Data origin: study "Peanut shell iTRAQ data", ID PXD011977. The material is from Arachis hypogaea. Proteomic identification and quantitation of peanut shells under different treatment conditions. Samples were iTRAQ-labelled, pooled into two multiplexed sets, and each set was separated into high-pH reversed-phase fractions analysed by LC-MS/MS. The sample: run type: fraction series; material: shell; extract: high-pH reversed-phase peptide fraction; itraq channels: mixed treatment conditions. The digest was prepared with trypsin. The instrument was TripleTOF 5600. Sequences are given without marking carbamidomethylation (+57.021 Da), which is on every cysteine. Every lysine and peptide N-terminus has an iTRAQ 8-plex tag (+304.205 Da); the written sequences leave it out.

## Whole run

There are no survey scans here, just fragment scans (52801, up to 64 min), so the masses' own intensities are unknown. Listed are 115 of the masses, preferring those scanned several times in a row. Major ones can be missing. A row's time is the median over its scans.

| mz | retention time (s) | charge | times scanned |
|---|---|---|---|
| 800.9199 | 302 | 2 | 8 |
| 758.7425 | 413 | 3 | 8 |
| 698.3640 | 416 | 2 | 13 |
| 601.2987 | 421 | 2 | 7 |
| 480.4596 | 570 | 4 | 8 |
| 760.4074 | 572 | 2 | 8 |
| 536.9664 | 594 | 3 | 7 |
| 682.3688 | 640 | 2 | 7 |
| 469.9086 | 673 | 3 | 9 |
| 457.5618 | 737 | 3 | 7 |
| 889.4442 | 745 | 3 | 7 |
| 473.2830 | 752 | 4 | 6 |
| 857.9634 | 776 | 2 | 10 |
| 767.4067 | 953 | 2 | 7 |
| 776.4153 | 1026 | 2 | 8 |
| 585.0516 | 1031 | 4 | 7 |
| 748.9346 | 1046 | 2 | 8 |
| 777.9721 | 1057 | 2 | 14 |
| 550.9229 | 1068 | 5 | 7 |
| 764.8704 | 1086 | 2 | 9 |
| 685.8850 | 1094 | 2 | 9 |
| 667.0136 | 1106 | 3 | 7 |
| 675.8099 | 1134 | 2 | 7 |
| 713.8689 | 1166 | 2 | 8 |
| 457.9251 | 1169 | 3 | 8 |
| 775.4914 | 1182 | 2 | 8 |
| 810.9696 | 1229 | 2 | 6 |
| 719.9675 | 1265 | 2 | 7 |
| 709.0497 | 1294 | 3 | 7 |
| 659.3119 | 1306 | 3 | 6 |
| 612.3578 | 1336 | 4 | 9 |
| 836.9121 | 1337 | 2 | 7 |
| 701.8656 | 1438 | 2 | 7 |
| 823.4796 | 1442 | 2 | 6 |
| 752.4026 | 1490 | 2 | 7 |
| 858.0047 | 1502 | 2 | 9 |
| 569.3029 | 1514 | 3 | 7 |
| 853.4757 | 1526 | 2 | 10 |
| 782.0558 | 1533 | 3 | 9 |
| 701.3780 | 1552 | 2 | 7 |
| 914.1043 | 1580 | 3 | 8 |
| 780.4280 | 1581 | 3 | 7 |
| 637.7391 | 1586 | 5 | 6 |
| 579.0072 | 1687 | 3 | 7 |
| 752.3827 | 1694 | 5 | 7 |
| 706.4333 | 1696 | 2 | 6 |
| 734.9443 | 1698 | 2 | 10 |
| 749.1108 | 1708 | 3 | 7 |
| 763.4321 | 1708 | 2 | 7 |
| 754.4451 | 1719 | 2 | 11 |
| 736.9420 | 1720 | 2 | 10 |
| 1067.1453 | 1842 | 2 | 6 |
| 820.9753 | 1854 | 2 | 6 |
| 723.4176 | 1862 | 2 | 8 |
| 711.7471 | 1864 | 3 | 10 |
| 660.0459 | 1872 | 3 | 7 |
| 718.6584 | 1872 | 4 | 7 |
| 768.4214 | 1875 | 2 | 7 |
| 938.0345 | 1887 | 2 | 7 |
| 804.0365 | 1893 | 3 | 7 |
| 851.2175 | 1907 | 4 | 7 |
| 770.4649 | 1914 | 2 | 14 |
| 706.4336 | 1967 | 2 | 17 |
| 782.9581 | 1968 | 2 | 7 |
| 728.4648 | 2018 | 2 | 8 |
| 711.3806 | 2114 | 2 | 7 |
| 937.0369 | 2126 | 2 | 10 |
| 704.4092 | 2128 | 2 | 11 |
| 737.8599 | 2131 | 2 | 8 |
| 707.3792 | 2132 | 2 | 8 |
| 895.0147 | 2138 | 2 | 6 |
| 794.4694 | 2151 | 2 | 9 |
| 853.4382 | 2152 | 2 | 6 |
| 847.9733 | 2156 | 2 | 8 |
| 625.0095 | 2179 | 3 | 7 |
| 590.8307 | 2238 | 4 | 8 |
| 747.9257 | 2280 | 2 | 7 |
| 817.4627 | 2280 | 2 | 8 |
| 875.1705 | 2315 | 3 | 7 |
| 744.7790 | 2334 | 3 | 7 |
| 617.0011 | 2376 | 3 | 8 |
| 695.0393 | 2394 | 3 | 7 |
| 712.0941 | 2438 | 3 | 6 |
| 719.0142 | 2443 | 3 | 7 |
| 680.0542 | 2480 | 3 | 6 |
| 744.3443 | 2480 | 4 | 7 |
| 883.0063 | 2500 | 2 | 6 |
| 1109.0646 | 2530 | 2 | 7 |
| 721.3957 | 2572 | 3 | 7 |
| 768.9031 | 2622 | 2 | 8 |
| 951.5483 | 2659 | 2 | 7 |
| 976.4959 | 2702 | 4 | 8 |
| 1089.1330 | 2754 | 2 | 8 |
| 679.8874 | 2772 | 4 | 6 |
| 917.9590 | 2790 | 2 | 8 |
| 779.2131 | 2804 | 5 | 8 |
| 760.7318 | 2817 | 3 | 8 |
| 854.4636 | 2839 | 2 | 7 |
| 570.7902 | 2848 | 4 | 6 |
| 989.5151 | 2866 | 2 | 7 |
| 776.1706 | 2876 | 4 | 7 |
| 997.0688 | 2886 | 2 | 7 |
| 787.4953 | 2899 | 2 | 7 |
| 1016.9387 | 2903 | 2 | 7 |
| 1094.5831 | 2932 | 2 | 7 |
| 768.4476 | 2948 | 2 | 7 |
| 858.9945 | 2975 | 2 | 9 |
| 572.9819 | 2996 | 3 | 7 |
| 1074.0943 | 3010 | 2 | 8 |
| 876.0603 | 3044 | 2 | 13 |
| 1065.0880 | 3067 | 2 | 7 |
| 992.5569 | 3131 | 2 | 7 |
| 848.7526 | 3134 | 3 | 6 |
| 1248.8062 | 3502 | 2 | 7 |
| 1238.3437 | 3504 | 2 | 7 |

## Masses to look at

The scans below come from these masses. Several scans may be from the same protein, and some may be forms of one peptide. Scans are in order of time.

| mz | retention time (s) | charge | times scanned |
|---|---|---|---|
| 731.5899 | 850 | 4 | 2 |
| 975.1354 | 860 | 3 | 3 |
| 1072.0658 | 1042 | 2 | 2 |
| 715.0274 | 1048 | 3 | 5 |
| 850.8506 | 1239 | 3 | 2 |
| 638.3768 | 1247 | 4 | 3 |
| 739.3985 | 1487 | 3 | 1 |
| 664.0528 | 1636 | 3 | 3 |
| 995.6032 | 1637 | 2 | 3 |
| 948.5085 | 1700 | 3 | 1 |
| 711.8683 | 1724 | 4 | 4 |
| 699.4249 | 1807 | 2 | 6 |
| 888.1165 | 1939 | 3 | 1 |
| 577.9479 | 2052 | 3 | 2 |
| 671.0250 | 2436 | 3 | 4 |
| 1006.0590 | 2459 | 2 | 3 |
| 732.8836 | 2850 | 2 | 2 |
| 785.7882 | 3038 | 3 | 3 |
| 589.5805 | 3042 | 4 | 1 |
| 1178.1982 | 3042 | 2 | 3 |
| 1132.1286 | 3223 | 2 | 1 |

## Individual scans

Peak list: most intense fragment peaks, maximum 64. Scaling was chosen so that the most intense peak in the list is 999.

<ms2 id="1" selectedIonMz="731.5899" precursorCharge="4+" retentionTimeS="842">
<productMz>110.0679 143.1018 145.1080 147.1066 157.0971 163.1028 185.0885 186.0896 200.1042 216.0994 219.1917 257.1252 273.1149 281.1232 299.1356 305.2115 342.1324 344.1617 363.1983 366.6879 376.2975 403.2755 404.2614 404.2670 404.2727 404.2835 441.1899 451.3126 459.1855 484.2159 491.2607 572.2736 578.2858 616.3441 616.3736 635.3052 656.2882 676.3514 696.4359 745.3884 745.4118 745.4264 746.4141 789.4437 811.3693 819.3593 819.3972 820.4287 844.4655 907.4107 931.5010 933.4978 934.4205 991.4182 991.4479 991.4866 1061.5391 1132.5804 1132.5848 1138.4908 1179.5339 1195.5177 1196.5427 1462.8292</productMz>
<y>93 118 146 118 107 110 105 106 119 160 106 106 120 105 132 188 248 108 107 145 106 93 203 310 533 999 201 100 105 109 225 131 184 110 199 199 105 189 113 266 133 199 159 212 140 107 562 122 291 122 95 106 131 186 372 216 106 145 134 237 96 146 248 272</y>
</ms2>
Proposed peptide: VPDEVSQN[+0.9840]GAPSNQGFGDSPGSQSTR
Conf.: 70%
Other candidates: VPDEVSQNGAPSNQGFGDSPGSQSTR isolated at M+1 [10%]; anything else [20%]
The 1 Da shift has two readings: isotope or deamidation.
From: Protein TIC 40, chloroplastic (Ahy_A01g004188, A0A445EVH0)
Peak assignments for the first candidate:
363.1983: y3+
491.2607: y4+
578.2858: y5+
635.3052: y6+
366.6879: y7++
819.3972: y8+
934.4205: y9+
991.4479: y10+
1138.4908: y11+
1195.5177: y12+
811.3693: y16++
404.2835: b1+
745.4118: b4+
844.4655: b5+
931.5010: b6+
281.1232: PSN-H2O internal
299.1356: PSN internal
484.2159: PSNQG internal
656.2882: PDEVSQ internal
305.2115: intact tag

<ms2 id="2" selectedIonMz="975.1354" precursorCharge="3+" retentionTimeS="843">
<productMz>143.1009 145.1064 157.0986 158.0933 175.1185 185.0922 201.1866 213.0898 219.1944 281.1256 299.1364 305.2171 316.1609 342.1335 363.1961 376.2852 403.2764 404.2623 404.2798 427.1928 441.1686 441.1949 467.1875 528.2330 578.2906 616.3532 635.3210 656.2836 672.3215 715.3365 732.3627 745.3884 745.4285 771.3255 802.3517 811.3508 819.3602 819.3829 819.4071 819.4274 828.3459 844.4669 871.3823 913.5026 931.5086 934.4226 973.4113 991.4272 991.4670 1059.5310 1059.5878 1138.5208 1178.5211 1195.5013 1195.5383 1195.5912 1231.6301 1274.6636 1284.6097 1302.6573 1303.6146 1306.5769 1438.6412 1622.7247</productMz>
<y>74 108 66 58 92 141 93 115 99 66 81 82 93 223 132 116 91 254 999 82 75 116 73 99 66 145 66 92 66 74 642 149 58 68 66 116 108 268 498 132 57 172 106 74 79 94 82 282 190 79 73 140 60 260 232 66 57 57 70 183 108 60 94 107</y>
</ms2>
Proposed peptide: VPDEVSQN[+0.9840]GAPSNQGFGDSPGSQSTR
Conf.: 85%
Other candidates: anything else [15%]
From: Protein TIC 40, chloroplastic (Ahy_A01g004188, A0A445EVH0)
Peak assignments:
175.1185: y1+
363.1961: y3+
578.2906: y5+
635.3210: y6+
732.3627: y7+
819.4071: y8+
934.4226: y9+
991.4272: y10+
1138.5208: y11+
1195.5383: y12+
811.3508: y16++
404.2798: b1+
616.3532: b3+
844.4669: b5+
931.5086: b6+
1231.6301: b9+
1302.6573: b10+
158.0933: y1-NH3+
715.3365: y7-NH3+
1178.5211: y12-NH3+
1306.5769: y13-NH3+
802.3517: y16-H2O++
913.5026: b6-H2O+
376.2852: a1+
157.0986: PS-CO internal
185.0922: PS internal
281.1256: PSN-H2O internal
299.1364: PSN internal
427.1928: PSNQ internal
441.1949: PDEV internal
528.2330: PDEVS internal

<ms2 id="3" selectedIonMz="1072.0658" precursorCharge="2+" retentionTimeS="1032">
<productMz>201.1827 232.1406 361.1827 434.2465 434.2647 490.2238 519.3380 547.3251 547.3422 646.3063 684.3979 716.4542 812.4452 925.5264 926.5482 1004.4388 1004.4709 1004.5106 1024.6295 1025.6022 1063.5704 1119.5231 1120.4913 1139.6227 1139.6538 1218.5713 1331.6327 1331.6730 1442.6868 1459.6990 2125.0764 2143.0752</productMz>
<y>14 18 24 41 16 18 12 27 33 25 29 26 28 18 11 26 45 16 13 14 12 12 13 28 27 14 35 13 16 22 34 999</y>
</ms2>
Proposed peptide: ELHQLVDTQEGVEEGR
Conf.: 99%
From: Uncharacterized protein (Ahy_A07g031789, A0A445C4Y2)
Peak assignments:
232.1406: y2+
361.1827: y3+
490.2238: y4+
646.3063: y6+
1004.4709: y9+
1218.5713: y11+
1331.6327: y12+
1459.6990: y13+
547.3422: b2+
684.3979: b3+
812.4452: b4+
925.5264: b5+
1024.6295: b6+
1139.6227: b7+
1442.6868: y13-NH3+
519.3380: a2+

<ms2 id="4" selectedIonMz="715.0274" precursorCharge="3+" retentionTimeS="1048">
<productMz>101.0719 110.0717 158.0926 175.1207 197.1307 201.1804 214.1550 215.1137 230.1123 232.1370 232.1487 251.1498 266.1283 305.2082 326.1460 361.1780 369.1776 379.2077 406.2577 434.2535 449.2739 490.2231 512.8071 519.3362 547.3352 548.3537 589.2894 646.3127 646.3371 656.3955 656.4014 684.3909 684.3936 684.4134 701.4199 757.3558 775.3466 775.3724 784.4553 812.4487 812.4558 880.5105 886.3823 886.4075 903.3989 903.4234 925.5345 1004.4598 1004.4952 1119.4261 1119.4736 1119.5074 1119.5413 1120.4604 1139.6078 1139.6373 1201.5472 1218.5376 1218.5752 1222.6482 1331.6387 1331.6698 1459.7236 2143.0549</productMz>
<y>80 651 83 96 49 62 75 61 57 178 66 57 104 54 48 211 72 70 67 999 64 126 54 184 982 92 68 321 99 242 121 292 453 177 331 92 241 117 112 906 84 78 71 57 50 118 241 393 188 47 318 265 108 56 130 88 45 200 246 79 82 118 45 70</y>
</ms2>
Same neutral mass as scan 3, in a different charge state and at about the same time. The peaks in common include scan 3's y2+, y3+, y4+, y6+, y9+, y11+, y12+ and y13+.
Proposed peptide: ELHQLVDTQEGVEEGR
Conf.: 99%
From: Uncharacterized protein (Ahy_A07g031789, A0A445C4Y2)
Peak assignments:
175.1207: y1+
232.1370: y2+
361.1780: y3+
490.2231: y4+
589.2894: y5+
646.3127: y6+
775.3466: y7+
903.4234: y8+
1004.4598: y9+
1119.5074: y10+
1218.5752: y11+
1331.6387: y12+
1459.7236: y13+
434.2535: b1+
547.3352: b2+
684.3936: b3+
812.4558: b4+
925.5345: b5+
512.8071: b6++
1139.6373: b7+
158.0926: y1-NH3+
215.1137: y2-NH3+
757.3558: y7-H2O+
886.3823: y8-NH3+
1201.5472: y11-NH3+
406.2577: a1+
519.3362: a2+
656.4014: a3+
784.4553: a4+
230.1123: TQ internal
251.1498: LH internal
379.2077: LHQ internal
101.0719: Imm-Q
110.0717: Imm-H

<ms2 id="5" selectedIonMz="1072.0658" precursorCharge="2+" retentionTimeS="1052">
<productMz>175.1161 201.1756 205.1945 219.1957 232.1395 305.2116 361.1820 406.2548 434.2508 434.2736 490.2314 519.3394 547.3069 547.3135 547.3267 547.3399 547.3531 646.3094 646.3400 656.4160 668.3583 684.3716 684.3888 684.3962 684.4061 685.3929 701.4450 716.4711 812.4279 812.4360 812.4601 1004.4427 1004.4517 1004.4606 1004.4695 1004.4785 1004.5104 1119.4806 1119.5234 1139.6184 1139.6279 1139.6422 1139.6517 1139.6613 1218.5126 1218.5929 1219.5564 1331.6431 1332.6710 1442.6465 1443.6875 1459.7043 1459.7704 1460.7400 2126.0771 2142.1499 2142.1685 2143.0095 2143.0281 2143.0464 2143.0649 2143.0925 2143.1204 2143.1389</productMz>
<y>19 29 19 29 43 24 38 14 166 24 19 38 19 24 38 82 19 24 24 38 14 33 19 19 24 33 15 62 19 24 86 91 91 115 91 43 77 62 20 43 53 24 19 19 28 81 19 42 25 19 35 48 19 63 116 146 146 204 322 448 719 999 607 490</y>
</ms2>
Same precursor as scan 3 and at about the same time. Shared peaks include scan 3's b7+, y2+, y3+, y4+, y6+, y9+, y12+ and y13+.
Proposed peptide: ELHQLVDTQEGVEEGR
Conf.: 90%
From: Uncharacterized protein (Ahy_A07g031789, A0A445C4Y2)
Peak assignments:
175.1161: y1+
232.1395: y2+
361.1820: y3+
490.2314: y4+
646.3094: y6+
1004.4606: y9+
1119.4806: y10+
1331.6431: y12+
1459.7043: y13+
434.2508: b1+
547.3399: b2+
684.3962: b3+
812.4601: b4+
1139.6422: b7+
406.2548: a1+
519.3394: a2+
656.4160: a3+
2143.0925: prec+
305.2116: intact tag

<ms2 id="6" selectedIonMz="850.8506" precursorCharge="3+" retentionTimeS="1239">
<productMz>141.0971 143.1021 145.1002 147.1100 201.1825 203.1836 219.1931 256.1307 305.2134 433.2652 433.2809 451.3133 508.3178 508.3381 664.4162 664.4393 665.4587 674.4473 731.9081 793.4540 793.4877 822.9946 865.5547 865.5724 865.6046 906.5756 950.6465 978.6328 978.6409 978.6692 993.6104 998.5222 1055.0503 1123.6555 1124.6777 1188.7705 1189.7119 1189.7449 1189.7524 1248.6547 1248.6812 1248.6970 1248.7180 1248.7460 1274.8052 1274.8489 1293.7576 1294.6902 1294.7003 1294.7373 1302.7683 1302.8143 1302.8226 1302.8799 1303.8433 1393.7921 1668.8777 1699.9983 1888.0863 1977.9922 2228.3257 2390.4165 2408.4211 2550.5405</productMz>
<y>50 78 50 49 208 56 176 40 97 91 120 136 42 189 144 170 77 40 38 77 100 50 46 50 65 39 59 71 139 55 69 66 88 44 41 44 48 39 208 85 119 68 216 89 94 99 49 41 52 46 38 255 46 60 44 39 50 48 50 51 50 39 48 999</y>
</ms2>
Proposed peptide: QKLPNLPGTSIEGVGK
Conf.: 99%
From: transketolase (Ahy_A02g006335, A0A445EA33)
Peak assignments:
451.3133: y1+
508.3381: y2+
664.4393: y4+
793.4877: y5+
1248.7180: y10+
433.2652: b1+
865.5724: b2+
433.2809: b2++
978.6692: b3+
1189.7524: b5+
1302.8226: b6+
822.9946: b10++
950.6465: a3+
2550.5405: prec+
256.1307: PGT internal
305.2134: intact tag

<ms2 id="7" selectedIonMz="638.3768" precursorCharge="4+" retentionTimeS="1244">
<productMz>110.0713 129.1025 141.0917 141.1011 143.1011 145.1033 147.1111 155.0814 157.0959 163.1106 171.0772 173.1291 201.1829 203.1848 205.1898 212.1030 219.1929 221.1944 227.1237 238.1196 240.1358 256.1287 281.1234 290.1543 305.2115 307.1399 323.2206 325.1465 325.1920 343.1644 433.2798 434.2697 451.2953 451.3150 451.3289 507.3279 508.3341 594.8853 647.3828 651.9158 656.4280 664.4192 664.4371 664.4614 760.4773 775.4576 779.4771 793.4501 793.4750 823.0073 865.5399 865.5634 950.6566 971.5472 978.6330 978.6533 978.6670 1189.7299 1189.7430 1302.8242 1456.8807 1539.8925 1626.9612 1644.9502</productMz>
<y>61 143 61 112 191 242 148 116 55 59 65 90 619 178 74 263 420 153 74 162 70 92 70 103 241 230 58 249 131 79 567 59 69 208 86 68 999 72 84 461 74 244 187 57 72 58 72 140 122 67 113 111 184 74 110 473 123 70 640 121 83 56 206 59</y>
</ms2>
Same neutral mass as scan 6, at another charge and at about the same time. The peaks in common include that scan's b3+, b5+, b6+, b10++, y1+, y2+, y4+ and y5+.
Proposed peptide: QKLPNLPGTSIEGVGK
Conf.: 99%
From: transketolase (Ahy_A02g006335, A0A445EA33)
Peak assignments:
451.3150: y1+
508.3341: y2+
664.4371: y4+
793.4750: y5+
433.2798: b1+
865.5634: b2+
978.6533: b3+
1189.7430: b5+
1302.8242: b6+
651.9158: b6++
1456.8807: b8+
779.4771: b9++
1644.9502: b10+
823.0073: b10++
775.4576: y5-H2O+
1626.9612: b10-H2O+
950.6566: a3+
129.1025: GV-CO internal
155.0814: PG internal
157.0959: GV internal
212.1030: PN internal
256.1287: PGT internal
305.2115: intact tag

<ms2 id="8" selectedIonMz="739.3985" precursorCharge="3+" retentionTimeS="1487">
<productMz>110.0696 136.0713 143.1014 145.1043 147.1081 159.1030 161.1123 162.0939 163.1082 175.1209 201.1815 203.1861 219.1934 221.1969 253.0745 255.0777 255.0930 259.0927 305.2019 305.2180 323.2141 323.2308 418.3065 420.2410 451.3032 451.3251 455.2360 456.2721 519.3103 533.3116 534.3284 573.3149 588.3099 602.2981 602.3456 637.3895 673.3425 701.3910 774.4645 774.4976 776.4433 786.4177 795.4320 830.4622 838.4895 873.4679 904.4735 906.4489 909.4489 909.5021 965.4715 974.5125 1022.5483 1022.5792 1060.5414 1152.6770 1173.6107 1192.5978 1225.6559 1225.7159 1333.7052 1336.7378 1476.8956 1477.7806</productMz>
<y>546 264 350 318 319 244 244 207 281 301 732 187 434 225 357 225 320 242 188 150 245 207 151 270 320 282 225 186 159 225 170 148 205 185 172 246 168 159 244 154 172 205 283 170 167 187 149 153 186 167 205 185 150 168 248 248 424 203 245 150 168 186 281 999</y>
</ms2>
Proposed peptide: DVAIAHIQAYEIPTASGR
Conf.: 99%
From: NAD-dependent epimerase/dehydratase domain-containing protein (Ahy_B03g067633, A0A445A7F8)
Peak assignments:
175.1209: y1+
588.3099: y6+
701.3910: y7+
1192.5978: y11+
420.2410: b1+
519.3103: b2+
774.4645: b5+
456.2721: b6++
1152.6770: b8+
110.0696: Imm-H

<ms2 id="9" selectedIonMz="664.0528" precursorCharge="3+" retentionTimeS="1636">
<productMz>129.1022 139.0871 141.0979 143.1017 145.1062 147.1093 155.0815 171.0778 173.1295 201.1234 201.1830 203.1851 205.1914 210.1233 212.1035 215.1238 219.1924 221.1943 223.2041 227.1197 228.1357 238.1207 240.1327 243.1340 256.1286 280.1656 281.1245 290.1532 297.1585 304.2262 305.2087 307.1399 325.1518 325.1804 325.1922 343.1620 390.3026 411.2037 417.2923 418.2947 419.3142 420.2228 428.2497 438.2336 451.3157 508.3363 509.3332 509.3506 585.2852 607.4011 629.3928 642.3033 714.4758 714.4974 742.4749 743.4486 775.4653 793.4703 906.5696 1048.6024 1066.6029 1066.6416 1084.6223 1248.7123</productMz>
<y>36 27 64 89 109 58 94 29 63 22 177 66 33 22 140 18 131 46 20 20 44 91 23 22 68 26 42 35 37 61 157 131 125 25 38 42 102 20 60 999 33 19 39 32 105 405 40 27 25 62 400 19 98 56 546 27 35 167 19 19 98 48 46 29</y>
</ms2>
Against scan 7, this peptide measures about 560.34 Da lighter. The peaks in common include that scan's y1+, y2+ and y5+. Shifted by that mass: scan 7's b5+ to 629.3928 (b3+ here), b6+ to 742.4749 (b4+ here), b10+ to 1084.6223 (b8+ here).
Proposed peptide: LPNLPGTSIEGVGK
Conf.: 99%
From: transketolase (Ahy_A02g006335, A0A445EA33)
Peak assignments:
451.3157: y1+
508.3363: y2+
607.4011: y3+
793.4703: y5+
906.5696: y6+
1248.7123: y10+
418.2947: b1+
629.3928: b3+
742.4749: b4+
1084.6223: b8+
775.4653: y5-H2O+
1066.6029: b8-H2O+
390.3026: a1+
714.4758: a4+
155.0815: PG internal
173.1295: SI-CO internal
201.1234: SI internal
212.1035: PN internal
228.1357: NL internal
243.1340: IE internal
256.1286: PGT internal
343.1620: PGTS internal
585.2852: PGTSIE internal

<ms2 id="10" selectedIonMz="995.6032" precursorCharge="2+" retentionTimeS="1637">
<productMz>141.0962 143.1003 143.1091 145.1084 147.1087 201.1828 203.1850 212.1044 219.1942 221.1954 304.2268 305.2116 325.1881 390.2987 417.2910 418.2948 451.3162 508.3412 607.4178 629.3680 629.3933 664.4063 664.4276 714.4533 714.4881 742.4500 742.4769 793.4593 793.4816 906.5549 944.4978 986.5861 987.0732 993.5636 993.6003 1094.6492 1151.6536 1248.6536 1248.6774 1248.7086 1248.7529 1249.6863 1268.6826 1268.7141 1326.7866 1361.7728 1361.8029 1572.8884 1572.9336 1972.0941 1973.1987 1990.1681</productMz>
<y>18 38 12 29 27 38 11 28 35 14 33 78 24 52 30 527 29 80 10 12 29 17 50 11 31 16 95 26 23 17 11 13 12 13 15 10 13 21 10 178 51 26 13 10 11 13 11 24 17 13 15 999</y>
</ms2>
The same neutral mass as scan 9, at another charge and at about the same time. Recurring here: scan 9's b1+, b3+, b4+, y1+, y2+, y5+, y6+ and y10+.
Proposed peptide: LPNLPGTSIEGVGK
Conf.: 99%
From: transketolase (Ahy_A02g006335, A0A445EA33)
Peak assignments:
451.3162: y1+
508.3412: y2+
607.4178: y3+
664.4276: y4+
793.4816: y5+
906.5549: y6+
993.6003: y7+
1094.6492: y8+
1151.6536: y9+
1248.7086: y10+
1361.8029: y11+
1572.8884: y13+
418.2948: b1+
629.3933: b3+
742.4769: b4+
390.2987: a1+
986.5861: prec-H2O++
987.0732: prec-NH3++
1990.1681: prec+
212.1044: PN internal
325.1881: PNL internal
305.2116: intact tag

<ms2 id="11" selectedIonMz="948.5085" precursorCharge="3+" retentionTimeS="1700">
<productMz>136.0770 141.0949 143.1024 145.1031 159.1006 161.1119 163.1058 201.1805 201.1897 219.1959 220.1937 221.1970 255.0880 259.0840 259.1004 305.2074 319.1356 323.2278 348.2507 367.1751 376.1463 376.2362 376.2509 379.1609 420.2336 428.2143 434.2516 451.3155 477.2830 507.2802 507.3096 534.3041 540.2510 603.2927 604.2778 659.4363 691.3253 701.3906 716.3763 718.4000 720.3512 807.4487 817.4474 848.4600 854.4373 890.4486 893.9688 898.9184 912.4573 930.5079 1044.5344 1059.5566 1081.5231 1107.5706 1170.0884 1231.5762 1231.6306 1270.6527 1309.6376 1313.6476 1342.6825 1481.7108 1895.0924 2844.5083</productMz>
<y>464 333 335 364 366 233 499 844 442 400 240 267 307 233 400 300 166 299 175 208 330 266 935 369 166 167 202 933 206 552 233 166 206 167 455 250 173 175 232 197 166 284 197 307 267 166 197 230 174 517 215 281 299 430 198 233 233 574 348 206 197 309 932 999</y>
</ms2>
Proposed peptide: AMPNVLMLRPADGNETAGSYK
Conf.: 90%
From: transketolase (Ahy_A02g006335, A0A445EA33)
Peak assignments:
451.3155: y1+
930.5079: y6+
1059.5566: y7+
376.2509: b1+
507.2802: b2+
718.4000: b4+
817.4474: b5+
807.4487: b12++
1044.5344: b7-NH3+
348.2507: a1+
379.1609: AGSY internal
136.0770: Imm-Y

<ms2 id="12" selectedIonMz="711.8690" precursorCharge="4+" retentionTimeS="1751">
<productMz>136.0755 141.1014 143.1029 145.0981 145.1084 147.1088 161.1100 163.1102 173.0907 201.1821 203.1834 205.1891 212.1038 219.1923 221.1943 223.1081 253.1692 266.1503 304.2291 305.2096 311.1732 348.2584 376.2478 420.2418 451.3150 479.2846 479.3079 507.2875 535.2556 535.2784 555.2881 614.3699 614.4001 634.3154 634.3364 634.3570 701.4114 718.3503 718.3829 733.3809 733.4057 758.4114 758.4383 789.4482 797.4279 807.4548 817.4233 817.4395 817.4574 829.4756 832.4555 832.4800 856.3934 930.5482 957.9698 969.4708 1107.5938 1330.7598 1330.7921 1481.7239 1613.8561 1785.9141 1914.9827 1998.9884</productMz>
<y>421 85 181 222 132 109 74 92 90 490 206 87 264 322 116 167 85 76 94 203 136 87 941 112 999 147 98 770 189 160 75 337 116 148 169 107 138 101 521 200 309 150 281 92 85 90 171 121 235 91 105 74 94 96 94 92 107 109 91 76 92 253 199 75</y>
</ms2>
Compared with scan 11, this peptide measures about 0.94 Da heavier. Shared peaks include that scan's b1+, b2+, b4+, b5+, b12++ and y1+.
Proposed peptide: AMPNVLMLRPADGN[+0.9840]ETAGSYK
Conf.: 85%
Other candidates: AMPNVLMLRPADGNETAGSYK isolated at M+1 [10%]
The 1 Da shift has two readings: isotope or deamidation.
From: transketolase (Ahy_A02g006335, A0A445EA33)
Peak assignments for the first candidate:
451.3150: y1+
614.3699: y2+
701.4114: y3+
758.4383: y4+
829.4756: y5+
957.9698: y15++
376.2478: b1+
507.2875: b2+
718.3829: b4+
817.4574: b5+
930.5482: b6+
1330.7598: b9+
1613.8561: b12+
807.4548: b12++
1785.9141: b14+
1914.9827: b15+
1998.9884: b16-NH3+
348.2584: a1+
145.0981: TA-CO internal
173.0907: TA internal
212.1038: PN internal
136.0755: Imm-Y
305.2096: intact tag

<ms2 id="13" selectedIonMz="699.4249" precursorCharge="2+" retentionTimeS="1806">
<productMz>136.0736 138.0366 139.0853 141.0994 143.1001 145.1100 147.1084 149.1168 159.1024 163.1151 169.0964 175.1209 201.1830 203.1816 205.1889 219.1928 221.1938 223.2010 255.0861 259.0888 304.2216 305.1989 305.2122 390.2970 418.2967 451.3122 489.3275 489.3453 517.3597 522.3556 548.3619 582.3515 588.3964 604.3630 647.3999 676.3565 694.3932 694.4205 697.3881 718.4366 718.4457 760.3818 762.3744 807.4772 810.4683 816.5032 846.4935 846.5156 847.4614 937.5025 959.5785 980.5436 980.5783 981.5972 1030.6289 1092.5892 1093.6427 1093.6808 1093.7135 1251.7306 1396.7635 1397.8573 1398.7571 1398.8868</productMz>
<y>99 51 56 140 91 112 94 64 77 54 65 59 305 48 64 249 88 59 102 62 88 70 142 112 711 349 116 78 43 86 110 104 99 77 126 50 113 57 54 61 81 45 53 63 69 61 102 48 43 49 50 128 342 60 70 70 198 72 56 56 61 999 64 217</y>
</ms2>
Proposed peptide: LAVLDMK
Conf.: 99%
From: Uncharacterized protein (Ahy_B08g090036, A0A444XZG5)
Peak assignments:
451.3122: y1+
582.3515: y2+
697.3881: y3+
810.4683: y4+
980.5783: y6+
418.2967: b1+
489.3275: b2+
588.3964: b3+
816.5032: b5+
390.2970: a1+
1397.8573: prec+
305.2122: intact tag

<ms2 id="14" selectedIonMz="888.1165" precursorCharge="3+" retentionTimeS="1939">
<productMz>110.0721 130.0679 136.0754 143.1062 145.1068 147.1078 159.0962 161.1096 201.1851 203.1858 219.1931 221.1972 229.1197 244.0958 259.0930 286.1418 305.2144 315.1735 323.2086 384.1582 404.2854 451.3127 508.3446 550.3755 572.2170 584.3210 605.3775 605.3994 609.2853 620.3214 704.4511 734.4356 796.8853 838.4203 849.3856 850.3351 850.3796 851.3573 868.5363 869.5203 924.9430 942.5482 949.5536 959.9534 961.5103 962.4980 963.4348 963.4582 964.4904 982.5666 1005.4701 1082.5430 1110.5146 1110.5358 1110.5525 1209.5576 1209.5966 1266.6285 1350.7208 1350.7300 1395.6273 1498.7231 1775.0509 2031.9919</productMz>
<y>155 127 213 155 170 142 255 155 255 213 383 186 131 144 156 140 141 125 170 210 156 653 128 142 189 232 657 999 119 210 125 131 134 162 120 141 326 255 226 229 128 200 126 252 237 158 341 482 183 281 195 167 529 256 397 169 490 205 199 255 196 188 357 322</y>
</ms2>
Proposed peptide: AEDDDIFVGEGVEYDVPGK
Conf.: 99%
From: RED-like N-terminal domain-containing protein (Ahy_B03g066055, A0A445A2Y5)
Peak assignments:
451.3127: y1+
508.3446: y2+
605.3994: y3+
704.4511: y4+
982.5666: y6+
964.4904: y15++
620.3214: b3+
850.3796: b5+
963.4582: b6+
1110.5358: b7+
1209.5966: b8+
1266.6285: b9+
1082.5430: a7+
244.0958: GEG internal
286.1418: VGE internal
136.0754: Imm-Y
305.2144: intact tag

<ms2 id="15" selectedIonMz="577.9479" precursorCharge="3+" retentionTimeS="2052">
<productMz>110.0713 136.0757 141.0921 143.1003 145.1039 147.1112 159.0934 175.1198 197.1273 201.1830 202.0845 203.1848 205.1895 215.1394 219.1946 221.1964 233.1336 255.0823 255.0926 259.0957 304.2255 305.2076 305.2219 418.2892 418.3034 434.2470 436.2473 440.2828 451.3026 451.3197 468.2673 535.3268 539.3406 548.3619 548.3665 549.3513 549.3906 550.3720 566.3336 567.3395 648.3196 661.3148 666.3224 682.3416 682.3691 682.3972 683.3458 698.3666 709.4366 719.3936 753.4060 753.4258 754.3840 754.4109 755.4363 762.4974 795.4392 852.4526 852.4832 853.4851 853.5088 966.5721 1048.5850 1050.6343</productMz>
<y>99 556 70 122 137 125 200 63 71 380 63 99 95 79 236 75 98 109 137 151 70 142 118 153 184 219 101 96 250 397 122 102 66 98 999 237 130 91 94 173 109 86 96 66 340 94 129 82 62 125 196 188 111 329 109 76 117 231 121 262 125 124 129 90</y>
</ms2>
Proposed peptide: MVYPYLPEEMR
Conf.: 55%
Other candidates: anything else [45%]
From: Protein TIC 40, chloroplastic (Ahy_A01g004188, A0A445EVH0), if the peptide is right
Peak assignments:
175.1198: y1+
436.2473: b1+
535.3268: b2+
795.4392: b4+
136.0757: Imm-Y

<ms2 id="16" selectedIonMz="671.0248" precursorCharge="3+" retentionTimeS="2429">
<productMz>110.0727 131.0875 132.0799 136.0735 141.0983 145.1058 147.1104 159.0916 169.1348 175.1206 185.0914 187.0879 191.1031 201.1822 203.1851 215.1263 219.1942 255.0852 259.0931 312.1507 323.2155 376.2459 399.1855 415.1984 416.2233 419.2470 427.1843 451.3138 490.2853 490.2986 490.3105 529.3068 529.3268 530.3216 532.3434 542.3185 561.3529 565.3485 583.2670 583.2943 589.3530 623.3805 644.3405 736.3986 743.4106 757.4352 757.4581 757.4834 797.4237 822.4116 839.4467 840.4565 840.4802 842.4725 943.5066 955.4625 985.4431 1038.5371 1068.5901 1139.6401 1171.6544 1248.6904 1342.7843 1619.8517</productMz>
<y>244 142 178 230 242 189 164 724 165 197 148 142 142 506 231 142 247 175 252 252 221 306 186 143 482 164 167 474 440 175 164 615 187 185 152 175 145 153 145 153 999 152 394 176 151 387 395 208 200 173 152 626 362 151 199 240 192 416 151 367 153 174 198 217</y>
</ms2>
Proposed peptide: AGGVPAWLDPVDIPSGR
Conf.: 99%
From: MYND-type domain-containing protein (Ahy_A10g051275, A0A445BC72)
Peak assignments:
175.1206: y1+
416.2233: y4+
529.3068: y5+
644.3405: y6+
743.4106: y7+
840.4565: y8+
1068.5901: y10+
376.2459: b1+
490.2986: b3+
589.3530: b4+
757.4581: b6+
1171.6544: b9+
415.1984: WLD internal
427.1843: DPVD internal
583.2943: PAWLD internal
159.0916: Imm-W

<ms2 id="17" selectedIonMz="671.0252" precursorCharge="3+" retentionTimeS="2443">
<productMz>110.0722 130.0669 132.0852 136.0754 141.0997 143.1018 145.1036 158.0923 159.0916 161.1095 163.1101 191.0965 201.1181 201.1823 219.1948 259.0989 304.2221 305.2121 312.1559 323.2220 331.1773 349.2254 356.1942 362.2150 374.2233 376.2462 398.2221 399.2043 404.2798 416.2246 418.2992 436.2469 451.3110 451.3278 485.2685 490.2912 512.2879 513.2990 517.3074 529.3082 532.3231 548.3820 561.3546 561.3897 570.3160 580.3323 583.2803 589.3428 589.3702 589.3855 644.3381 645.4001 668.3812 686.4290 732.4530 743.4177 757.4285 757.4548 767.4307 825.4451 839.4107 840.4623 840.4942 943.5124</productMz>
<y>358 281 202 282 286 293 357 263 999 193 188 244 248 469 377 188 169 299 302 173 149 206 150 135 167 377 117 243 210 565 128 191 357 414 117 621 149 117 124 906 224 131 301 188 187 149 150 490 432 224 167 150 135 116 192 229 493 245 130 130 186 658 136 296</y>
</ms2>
Same precursor as scan 16 and at about the same time. Shared peaks include that scan's b1+, b3+, b6+, y4+, y5+, y6+, y7+ and y8+.
Proposed peptide: AGGVPAWLDPVDIPSGR
Conf.: 99%
From: MYND-type domain-containing protein (Ahy_A10g051275, A0A445BC72)
Peak assignments:
416.2246: y4+
529.3082: y5+
644.3381: y6+
743.4177: y7+
840.4623: y8+
376.2462: b1+
490.2912: b3+
589.3702: b4+
757.4548: b6+
943.5124: b7+
158.0923: y1-NH3+
398.2221: y4-H2O+
399.2043: y4-NH3+
512.2879: y5-NH3+
312.1559: DPV internal
159.0916: Imm-W
305.2121: intact tag

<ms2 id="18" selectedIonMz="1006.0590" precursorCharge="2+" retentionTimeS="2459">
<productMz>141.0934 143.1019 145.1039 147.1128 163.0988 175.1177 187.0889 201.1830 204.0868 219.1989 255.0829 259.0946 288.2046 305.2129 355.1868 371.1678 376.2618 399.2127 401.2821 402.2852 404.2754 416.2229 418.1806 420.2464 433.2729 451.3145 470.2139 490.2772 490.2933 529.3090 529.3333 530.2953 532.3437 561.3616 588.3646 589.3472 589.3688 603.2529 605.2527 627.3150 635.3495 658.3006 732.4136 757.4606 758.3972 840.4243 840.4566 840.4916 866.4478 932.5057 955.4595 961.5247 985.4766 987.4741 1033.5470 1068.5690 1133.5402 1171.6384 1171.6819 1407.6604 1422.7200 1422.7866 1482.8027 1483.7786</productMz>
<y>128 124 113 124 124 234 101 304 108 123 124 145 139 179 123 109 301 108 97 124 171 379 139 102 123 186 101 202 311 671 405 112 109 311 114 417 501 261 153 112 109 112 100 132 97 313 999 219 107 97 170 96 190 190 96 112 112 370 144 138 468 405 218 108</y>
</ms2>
The same neutral mass as scan 17, in a different charge state and at about the same time. Shared peaks include scan 17's b3+, b4+, b6+, y4+, y5+ and y8+.
Proposed peptide: AGGVPAWLDPVDIPSGR
Conf.: 99%
From: MYND-type domain-containing protein (Ahy_A10g051275, A0A445BC72)
Peak assignments:
175.1177: y1+
416.2229: y4+
529.3090: y5+
840.4566: y8+
1068.5690: y10+
1422.7200: y13+
433.2729: b2+
490.2933: b3+
589.3688: b4+
757.4606: b6+
1171.6384: b9+
1482.8027: b12+
627.3150: y6-NH3+
305.2129: intact tag

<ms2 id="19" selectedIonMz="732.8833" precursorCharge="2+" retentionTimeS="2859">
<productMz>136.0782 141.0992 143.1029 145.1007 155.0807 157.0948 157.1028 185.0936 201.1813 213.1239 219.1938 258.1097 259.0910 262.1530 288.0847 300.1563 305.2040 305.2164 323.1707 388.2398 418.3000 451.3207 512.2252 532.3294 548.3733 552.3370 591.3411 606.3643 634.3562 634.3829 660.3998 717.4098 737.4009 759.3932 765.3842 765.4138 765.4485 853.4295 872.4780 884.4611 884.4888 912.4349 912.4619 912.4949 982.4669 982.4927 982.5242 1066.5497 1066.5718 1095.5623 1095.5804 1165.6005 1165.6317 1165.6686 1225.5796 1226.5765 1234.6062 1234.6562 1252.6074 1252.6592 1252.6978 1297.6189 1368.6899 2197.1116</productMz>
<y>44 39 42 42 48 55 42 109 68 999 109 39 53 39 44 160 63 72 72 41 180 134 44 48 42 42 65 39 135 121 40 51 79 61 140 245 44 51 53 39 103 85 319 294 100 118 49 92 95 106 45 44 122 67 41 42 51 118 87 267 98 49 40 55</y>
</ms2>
Proposed peptide: ISEMFPGVSPP
Conf.: 99%
From: Protein TIC 40, chloroplastic (Ahy_A01g004188, A0A445EVH0)
Peak assignments:
213.1239: y2+
300.1563: y3+
418.3000: b1+
634.3829: b3+
765.4138: b4+
912.4949: b5+
1066.5497: b7+
1165.6317: b8+
1252.6592: b9+
1234.6562: b9-H2O+
606.3643: a3+
884.4888: a5+
155.0807: PG internal
185.0936: SP internal
305.2164: intact tag

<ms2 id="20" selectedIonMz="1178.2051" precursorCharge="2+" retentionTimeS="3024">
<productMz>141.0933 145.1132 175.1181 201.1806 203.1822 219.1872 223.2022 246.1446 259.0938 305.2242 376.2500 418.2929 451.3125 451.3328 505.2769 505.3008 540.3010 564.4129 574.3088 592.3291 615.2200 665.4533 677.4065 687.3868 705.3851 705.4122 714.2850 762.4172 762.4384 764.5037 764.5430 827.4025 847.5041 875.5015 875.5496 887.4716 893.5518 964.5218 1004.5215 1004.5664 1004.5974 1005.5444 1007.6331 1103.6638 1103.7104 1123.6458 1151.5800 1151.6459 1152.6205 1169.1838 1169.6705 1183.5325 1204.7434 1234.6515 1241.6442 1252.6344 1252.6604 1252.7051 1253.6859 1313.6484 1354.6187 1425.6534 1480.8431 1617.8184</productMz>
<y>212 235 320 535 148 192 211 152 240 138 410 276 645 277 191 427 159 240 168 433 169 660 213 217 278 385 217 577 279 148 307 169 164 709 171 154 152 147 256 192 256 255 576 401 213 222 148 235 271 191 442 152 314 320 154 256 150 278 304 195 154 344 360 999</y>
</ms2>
Proposed peptide: AESLGIEFTPLEVTLK
Conf.: 99%
From: NAD-dependent epimerase/dehydratase domain-containing protein (Ahy_B03g067633, A0A445A7F8)
Peak assignments:
451.3125: y1+
564.4129: y2+
665.4533: y3+
764.5037: y4+
893.5518: y5+
1103.7104: y7+
1204.7434: y8+
1480.8431: y10+
376.2500: b1+
505.3008: b2+
592.3291: b3+
705.4122: b4+
762.4384: b5+
875.5015: b6+
1004.5664: b7+
1151.6459: b8+
1252.6604: b9+
875.5496: y5-H2O+
574.3088: b3-H2O+
687.3868: b4-H2O+
1234.6515: b9-H2O+
1169.1838: prec-H2O++
1169.6705: prec-NH3++

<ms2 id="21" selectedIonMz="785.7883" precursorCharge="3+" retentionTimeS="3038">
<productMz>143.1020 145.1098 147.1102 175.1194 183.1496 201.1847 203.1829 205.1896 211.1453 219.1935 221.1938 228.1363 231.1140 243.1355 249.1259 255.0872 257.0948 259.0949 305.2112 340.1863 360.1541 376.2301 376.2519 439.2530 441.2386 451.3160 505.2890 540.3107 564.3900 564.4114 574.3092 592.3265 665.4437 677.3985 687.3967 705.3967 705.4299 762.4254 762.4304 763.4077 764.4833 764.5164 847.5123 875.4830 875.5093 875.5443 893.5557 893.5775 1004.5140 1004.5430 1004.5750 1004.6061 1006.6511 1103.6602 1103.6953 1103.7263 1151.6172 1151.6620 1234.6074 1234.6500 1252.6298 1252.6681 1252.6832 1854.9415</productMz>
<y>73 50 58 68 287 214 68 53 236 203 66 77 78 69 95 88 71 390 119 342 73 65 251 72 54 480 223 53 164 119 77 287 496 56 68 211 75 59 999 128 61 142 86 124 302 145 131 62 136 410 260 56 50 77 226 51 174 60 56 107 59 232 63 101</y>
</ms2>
Same neutral mass as scan 20, at another charge and at about the same time. Recurring here: that scan's b6+, b9+, y1+, y2+, y3+, y4+, y5+ and y7+.
Proposed peptide: AESLGIEFTPLEVTLK
Conf.: 99%
From: NAD-dependent epimerase/dehydratase domain-containing protein (Ahy_B03g067633, A0A445A7F8)
Peak assignments:
451.3160: y1+
564.4114: y2+
665.4437: y3+
764.5164: y4+
893.5557: y5+
1006.6511: y6+
1103.6953: y7+
376.2519: b1+
505.2890: b2+
592.3265: b3+
705.3967: b4+
762.4304: b5+
875.5093: b6+
1004.5430: b7+
1151.6172: b8+
1252.6681: b9+
875.5443: y5-H2O+
574.3092: b3-H2O+
687.3967: b4-H2O+
1234.6500: b9-H2O+
847.5123: a6+
183.1496: PL-CO internal
211.1453: PL internal
340.1863: PLE internal
439.2530: PLEV internal
305.2112: intact tag

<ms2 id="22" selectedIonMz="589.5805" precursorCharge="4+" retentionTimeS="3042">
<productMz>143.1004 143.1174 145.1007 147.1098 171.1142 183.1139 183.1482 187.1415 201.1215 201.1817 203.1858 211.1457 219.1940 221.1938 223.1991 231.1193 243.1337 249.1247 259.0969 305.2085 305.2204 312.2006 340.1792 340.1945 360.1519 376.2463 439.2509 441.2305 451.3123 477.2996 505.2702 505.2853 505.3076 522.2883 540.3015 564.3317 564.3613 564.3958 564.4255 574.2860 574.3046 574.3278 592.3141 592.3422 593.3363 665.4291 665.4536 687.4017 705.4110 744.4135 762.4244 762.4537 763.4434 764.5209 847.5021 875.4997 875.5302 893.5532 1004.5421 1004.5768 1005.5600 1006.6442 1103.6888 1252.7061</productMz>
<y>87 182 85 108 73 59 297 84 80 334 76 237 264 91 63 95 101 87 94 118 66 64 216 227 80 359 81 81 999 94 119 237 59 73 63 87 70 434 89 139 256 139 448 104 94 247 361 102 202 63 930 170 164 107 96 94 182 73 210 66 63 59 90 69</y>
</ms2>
The same neutral mass as scan 21, at another charge and at about the same time. Recurring here: that scan's b6+, b7+, y1+, y3+, y4+, y5+, y6+ and y7+.
Proposed peptide: AESLGIEFTPLEVTLK
Conf.: 99%
From: NAD-dependent epimerase/dehydratase domain-containing protein (Ahy_B03g067633, A0A445A7F8)
Peak assignments:
451.3123: y1+
564.3958: y2+
665.4536: y3+
764.5209: y4+
893.5532: y5+
1006.6442: y6+
1103.6888: y7+
376.2463: b1+
505.2853: b2+
592.3141: b3+
705.4110: b4+
762.4244: b5+
875.4997: b6+
1004.5421: b7+
875.5302: y5-H2O+
574.3046: b3-H2O+
687.4017: b4-H2O+
744.4135: b5-H2O+
477.2996: a2+
564.3317: a3+
201.1215: SL internal
243.1337: IE internal
439.2509: PLEV internal
441.2305: TPLE internal
540.3015: PLEVT internal
305.2085: intact tag

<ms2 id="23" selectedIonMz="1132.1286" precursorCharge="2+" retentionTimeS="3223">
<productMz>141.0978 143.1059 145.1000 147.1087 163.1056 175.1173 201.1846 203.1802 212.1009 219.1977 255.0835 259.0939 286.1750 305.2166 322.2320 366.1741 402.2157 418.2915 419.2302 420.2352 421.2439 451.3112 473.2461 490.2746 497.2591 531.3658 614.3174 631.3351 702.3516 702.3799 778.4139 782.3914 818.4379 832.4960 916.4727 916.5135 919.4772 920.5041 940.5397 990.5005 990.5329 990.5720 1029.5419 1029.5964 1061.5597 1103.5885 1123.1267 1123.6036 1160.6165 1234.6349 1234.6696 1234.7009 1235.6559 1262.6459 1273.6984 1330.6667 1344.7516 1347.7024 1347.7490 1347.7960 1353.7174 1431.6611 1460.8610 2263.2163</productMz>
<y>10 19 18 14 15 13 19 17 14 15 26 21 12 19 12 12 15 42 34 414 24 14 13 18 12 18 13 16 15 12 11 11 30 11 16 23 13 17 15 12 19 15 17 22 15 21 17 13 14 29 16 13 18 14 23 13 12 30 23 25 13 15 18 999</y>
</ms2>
Proposed peptide: DPNATIIMLATGTGIAPFR
Conf.: 99%
From: Ferredoxin--NADP reductase, chloroplastic (Ahy_Scaffold1g107112, A0A444WUG6)
Peak assignments:
175.1173: y1+
490.2746: y4+
818.4379: y8+
990.5329: y10+
1234.6696: y12+
1347.7490: y13+
420.2352: b1+
631.3351: b3+
702.3799: b4+
916.5135: b6+
1029.5964: b7+
1160.6165: b8+
1273.6984: b9+
1344.7516: b10+
402.2157: y3-NH3+
473.2461: y4-NH3+
614.3174: b3-NH3+
1123.1267: prec-H2O++
1123.6036: prec-NH3++
286.1750: ATI internal

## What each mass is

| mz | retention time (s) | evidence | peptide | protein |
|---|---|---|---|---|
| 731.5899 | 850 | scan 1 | VPDEVSQN[+0.9840]GAPSNQGFGDSPGSQSTR (uncertain) | Protein TIC 40, chloroplastic (A0A445EVH0) |
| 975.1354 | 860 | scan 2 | VPDEVSQN[+0.9840]GAPSNQGFGDSPGSQSTR | Protein TIC 40, chloroplastic (A0A445EVH0) |
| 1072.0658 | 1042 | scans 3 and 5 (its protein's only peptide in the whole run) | ELHQLVDTQEGVEEGR | Uncharacterized protein (A0A445C4Y2) (rests on one peptide) |
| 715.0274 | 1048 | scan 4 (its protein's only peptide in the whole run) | ELHQLVDTQEGVEEGR | Uncharacterized protein (A0A445C4Y2) (rests on one peptide) |
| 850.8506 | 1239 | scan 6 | QKLPNLPGTSIEGVGK | transketolase (A0A445EA33) |
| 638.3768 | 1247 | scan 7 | QKLPNLPGTSIEGVGK | transketolase (A0A445EA33) |
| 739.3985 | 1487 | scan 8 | DVAIAHIQAYEIPTASGR | NAD-dependent epimerase/dehydratase domain-containing protein (A0A445A7F8) |
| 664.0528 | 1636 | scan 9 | LPNLPGTSIEGVGK | transketolase (A0A445EA33) |
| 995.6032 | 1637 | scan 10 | LPNLPGTSIEGVGK | transketolase (A0A445EA33) |
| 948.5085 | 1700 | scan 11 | AMPNVLMLRPADGNETAGSYK | transketolase (A0A445EA33) |
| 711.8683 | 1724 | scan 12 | AMPNVLMLRPADGN[+0.9840]ETAGSYK | transketolase (A0A445EA33) |
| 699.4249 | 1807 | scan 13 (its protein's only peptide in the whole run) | LAVLDMK | Uncharacterized protein (A0A444XZG5) (rests on one peptide) |
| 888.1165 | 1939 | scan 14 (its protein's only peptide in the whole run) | AEDDDIFVGEGVEYDVPGK | RED-like N-terminal domain-containing protein (A0A445A2Y5) (rests on one peptide) |
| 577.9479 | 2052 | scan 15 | MVYPYLPEEMR (uncertain) | Protein TIC 40, chloroplastic (A0A445EVH0), if the peptide is right |
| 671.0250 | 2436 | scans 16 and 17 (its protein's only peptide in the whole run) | AGGVPAWLDPVDIPSGR | MYND-type domain-containing protein (A0A445BC72) (rests on one peptide) |
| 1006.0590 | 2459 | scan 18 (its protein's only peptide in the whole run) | AGGVPAWLDPVDIPSGR | MYND-type domain-containing protein (A0A445BC72) (rests on one peptide) |
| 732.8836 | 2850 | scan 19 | ISEMFPGVSPP | Protein TIC 40, chloroplastic (A0A445EVH0) |
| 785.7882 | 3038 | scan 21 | AESLGIEFTPLEVTLK | NAD-dependent epimerase/dehydratase domain-containing protein (A0A445A7F8) |
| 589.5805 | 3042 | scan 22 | AESLGIEFTPLEVTLK | NAD-dependent epimerase/dehydratase domain-containing protein (A0A445A7F8) |
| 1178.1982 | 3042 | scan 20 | AESLGIEFTPLEVTLK | NAD-dependent epimerase/dehydratase domain-containing protein (A0A445A7F8) |
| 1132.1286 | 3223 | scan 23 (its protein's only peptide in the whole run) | DPNATIIMLATGTGIAPFR | Ferredoxin--NADP reductase, chloroplastic (A0A444WUG6) (rests on one peptide) |

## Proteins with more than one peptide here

- Scans 1, 2 and 19: 2 peptides of Protein TIC 40, chloroplastic (Ahy_A01g004188, A0A445EVH0). These scans cover residues 158-183 and 326-336 of its 336 residues. Scan 15 may belong here too.
- Scans 6, 7, 9, 10, 11 and 12: 3 peptides of transketolase (Ahy_A02g006335, A0A445EA33). These scans cover residues 559-579 and 596-611 of its 738 residues.
- Scans 8, 20, 21 and 22: 2 peptides of NAD-dependent epimerase/dehydratase domain-containing protein (Ahy_B03g067633, A0A445A7F8). These scans cover residues 302-319 and 366-381 of its 395 residues.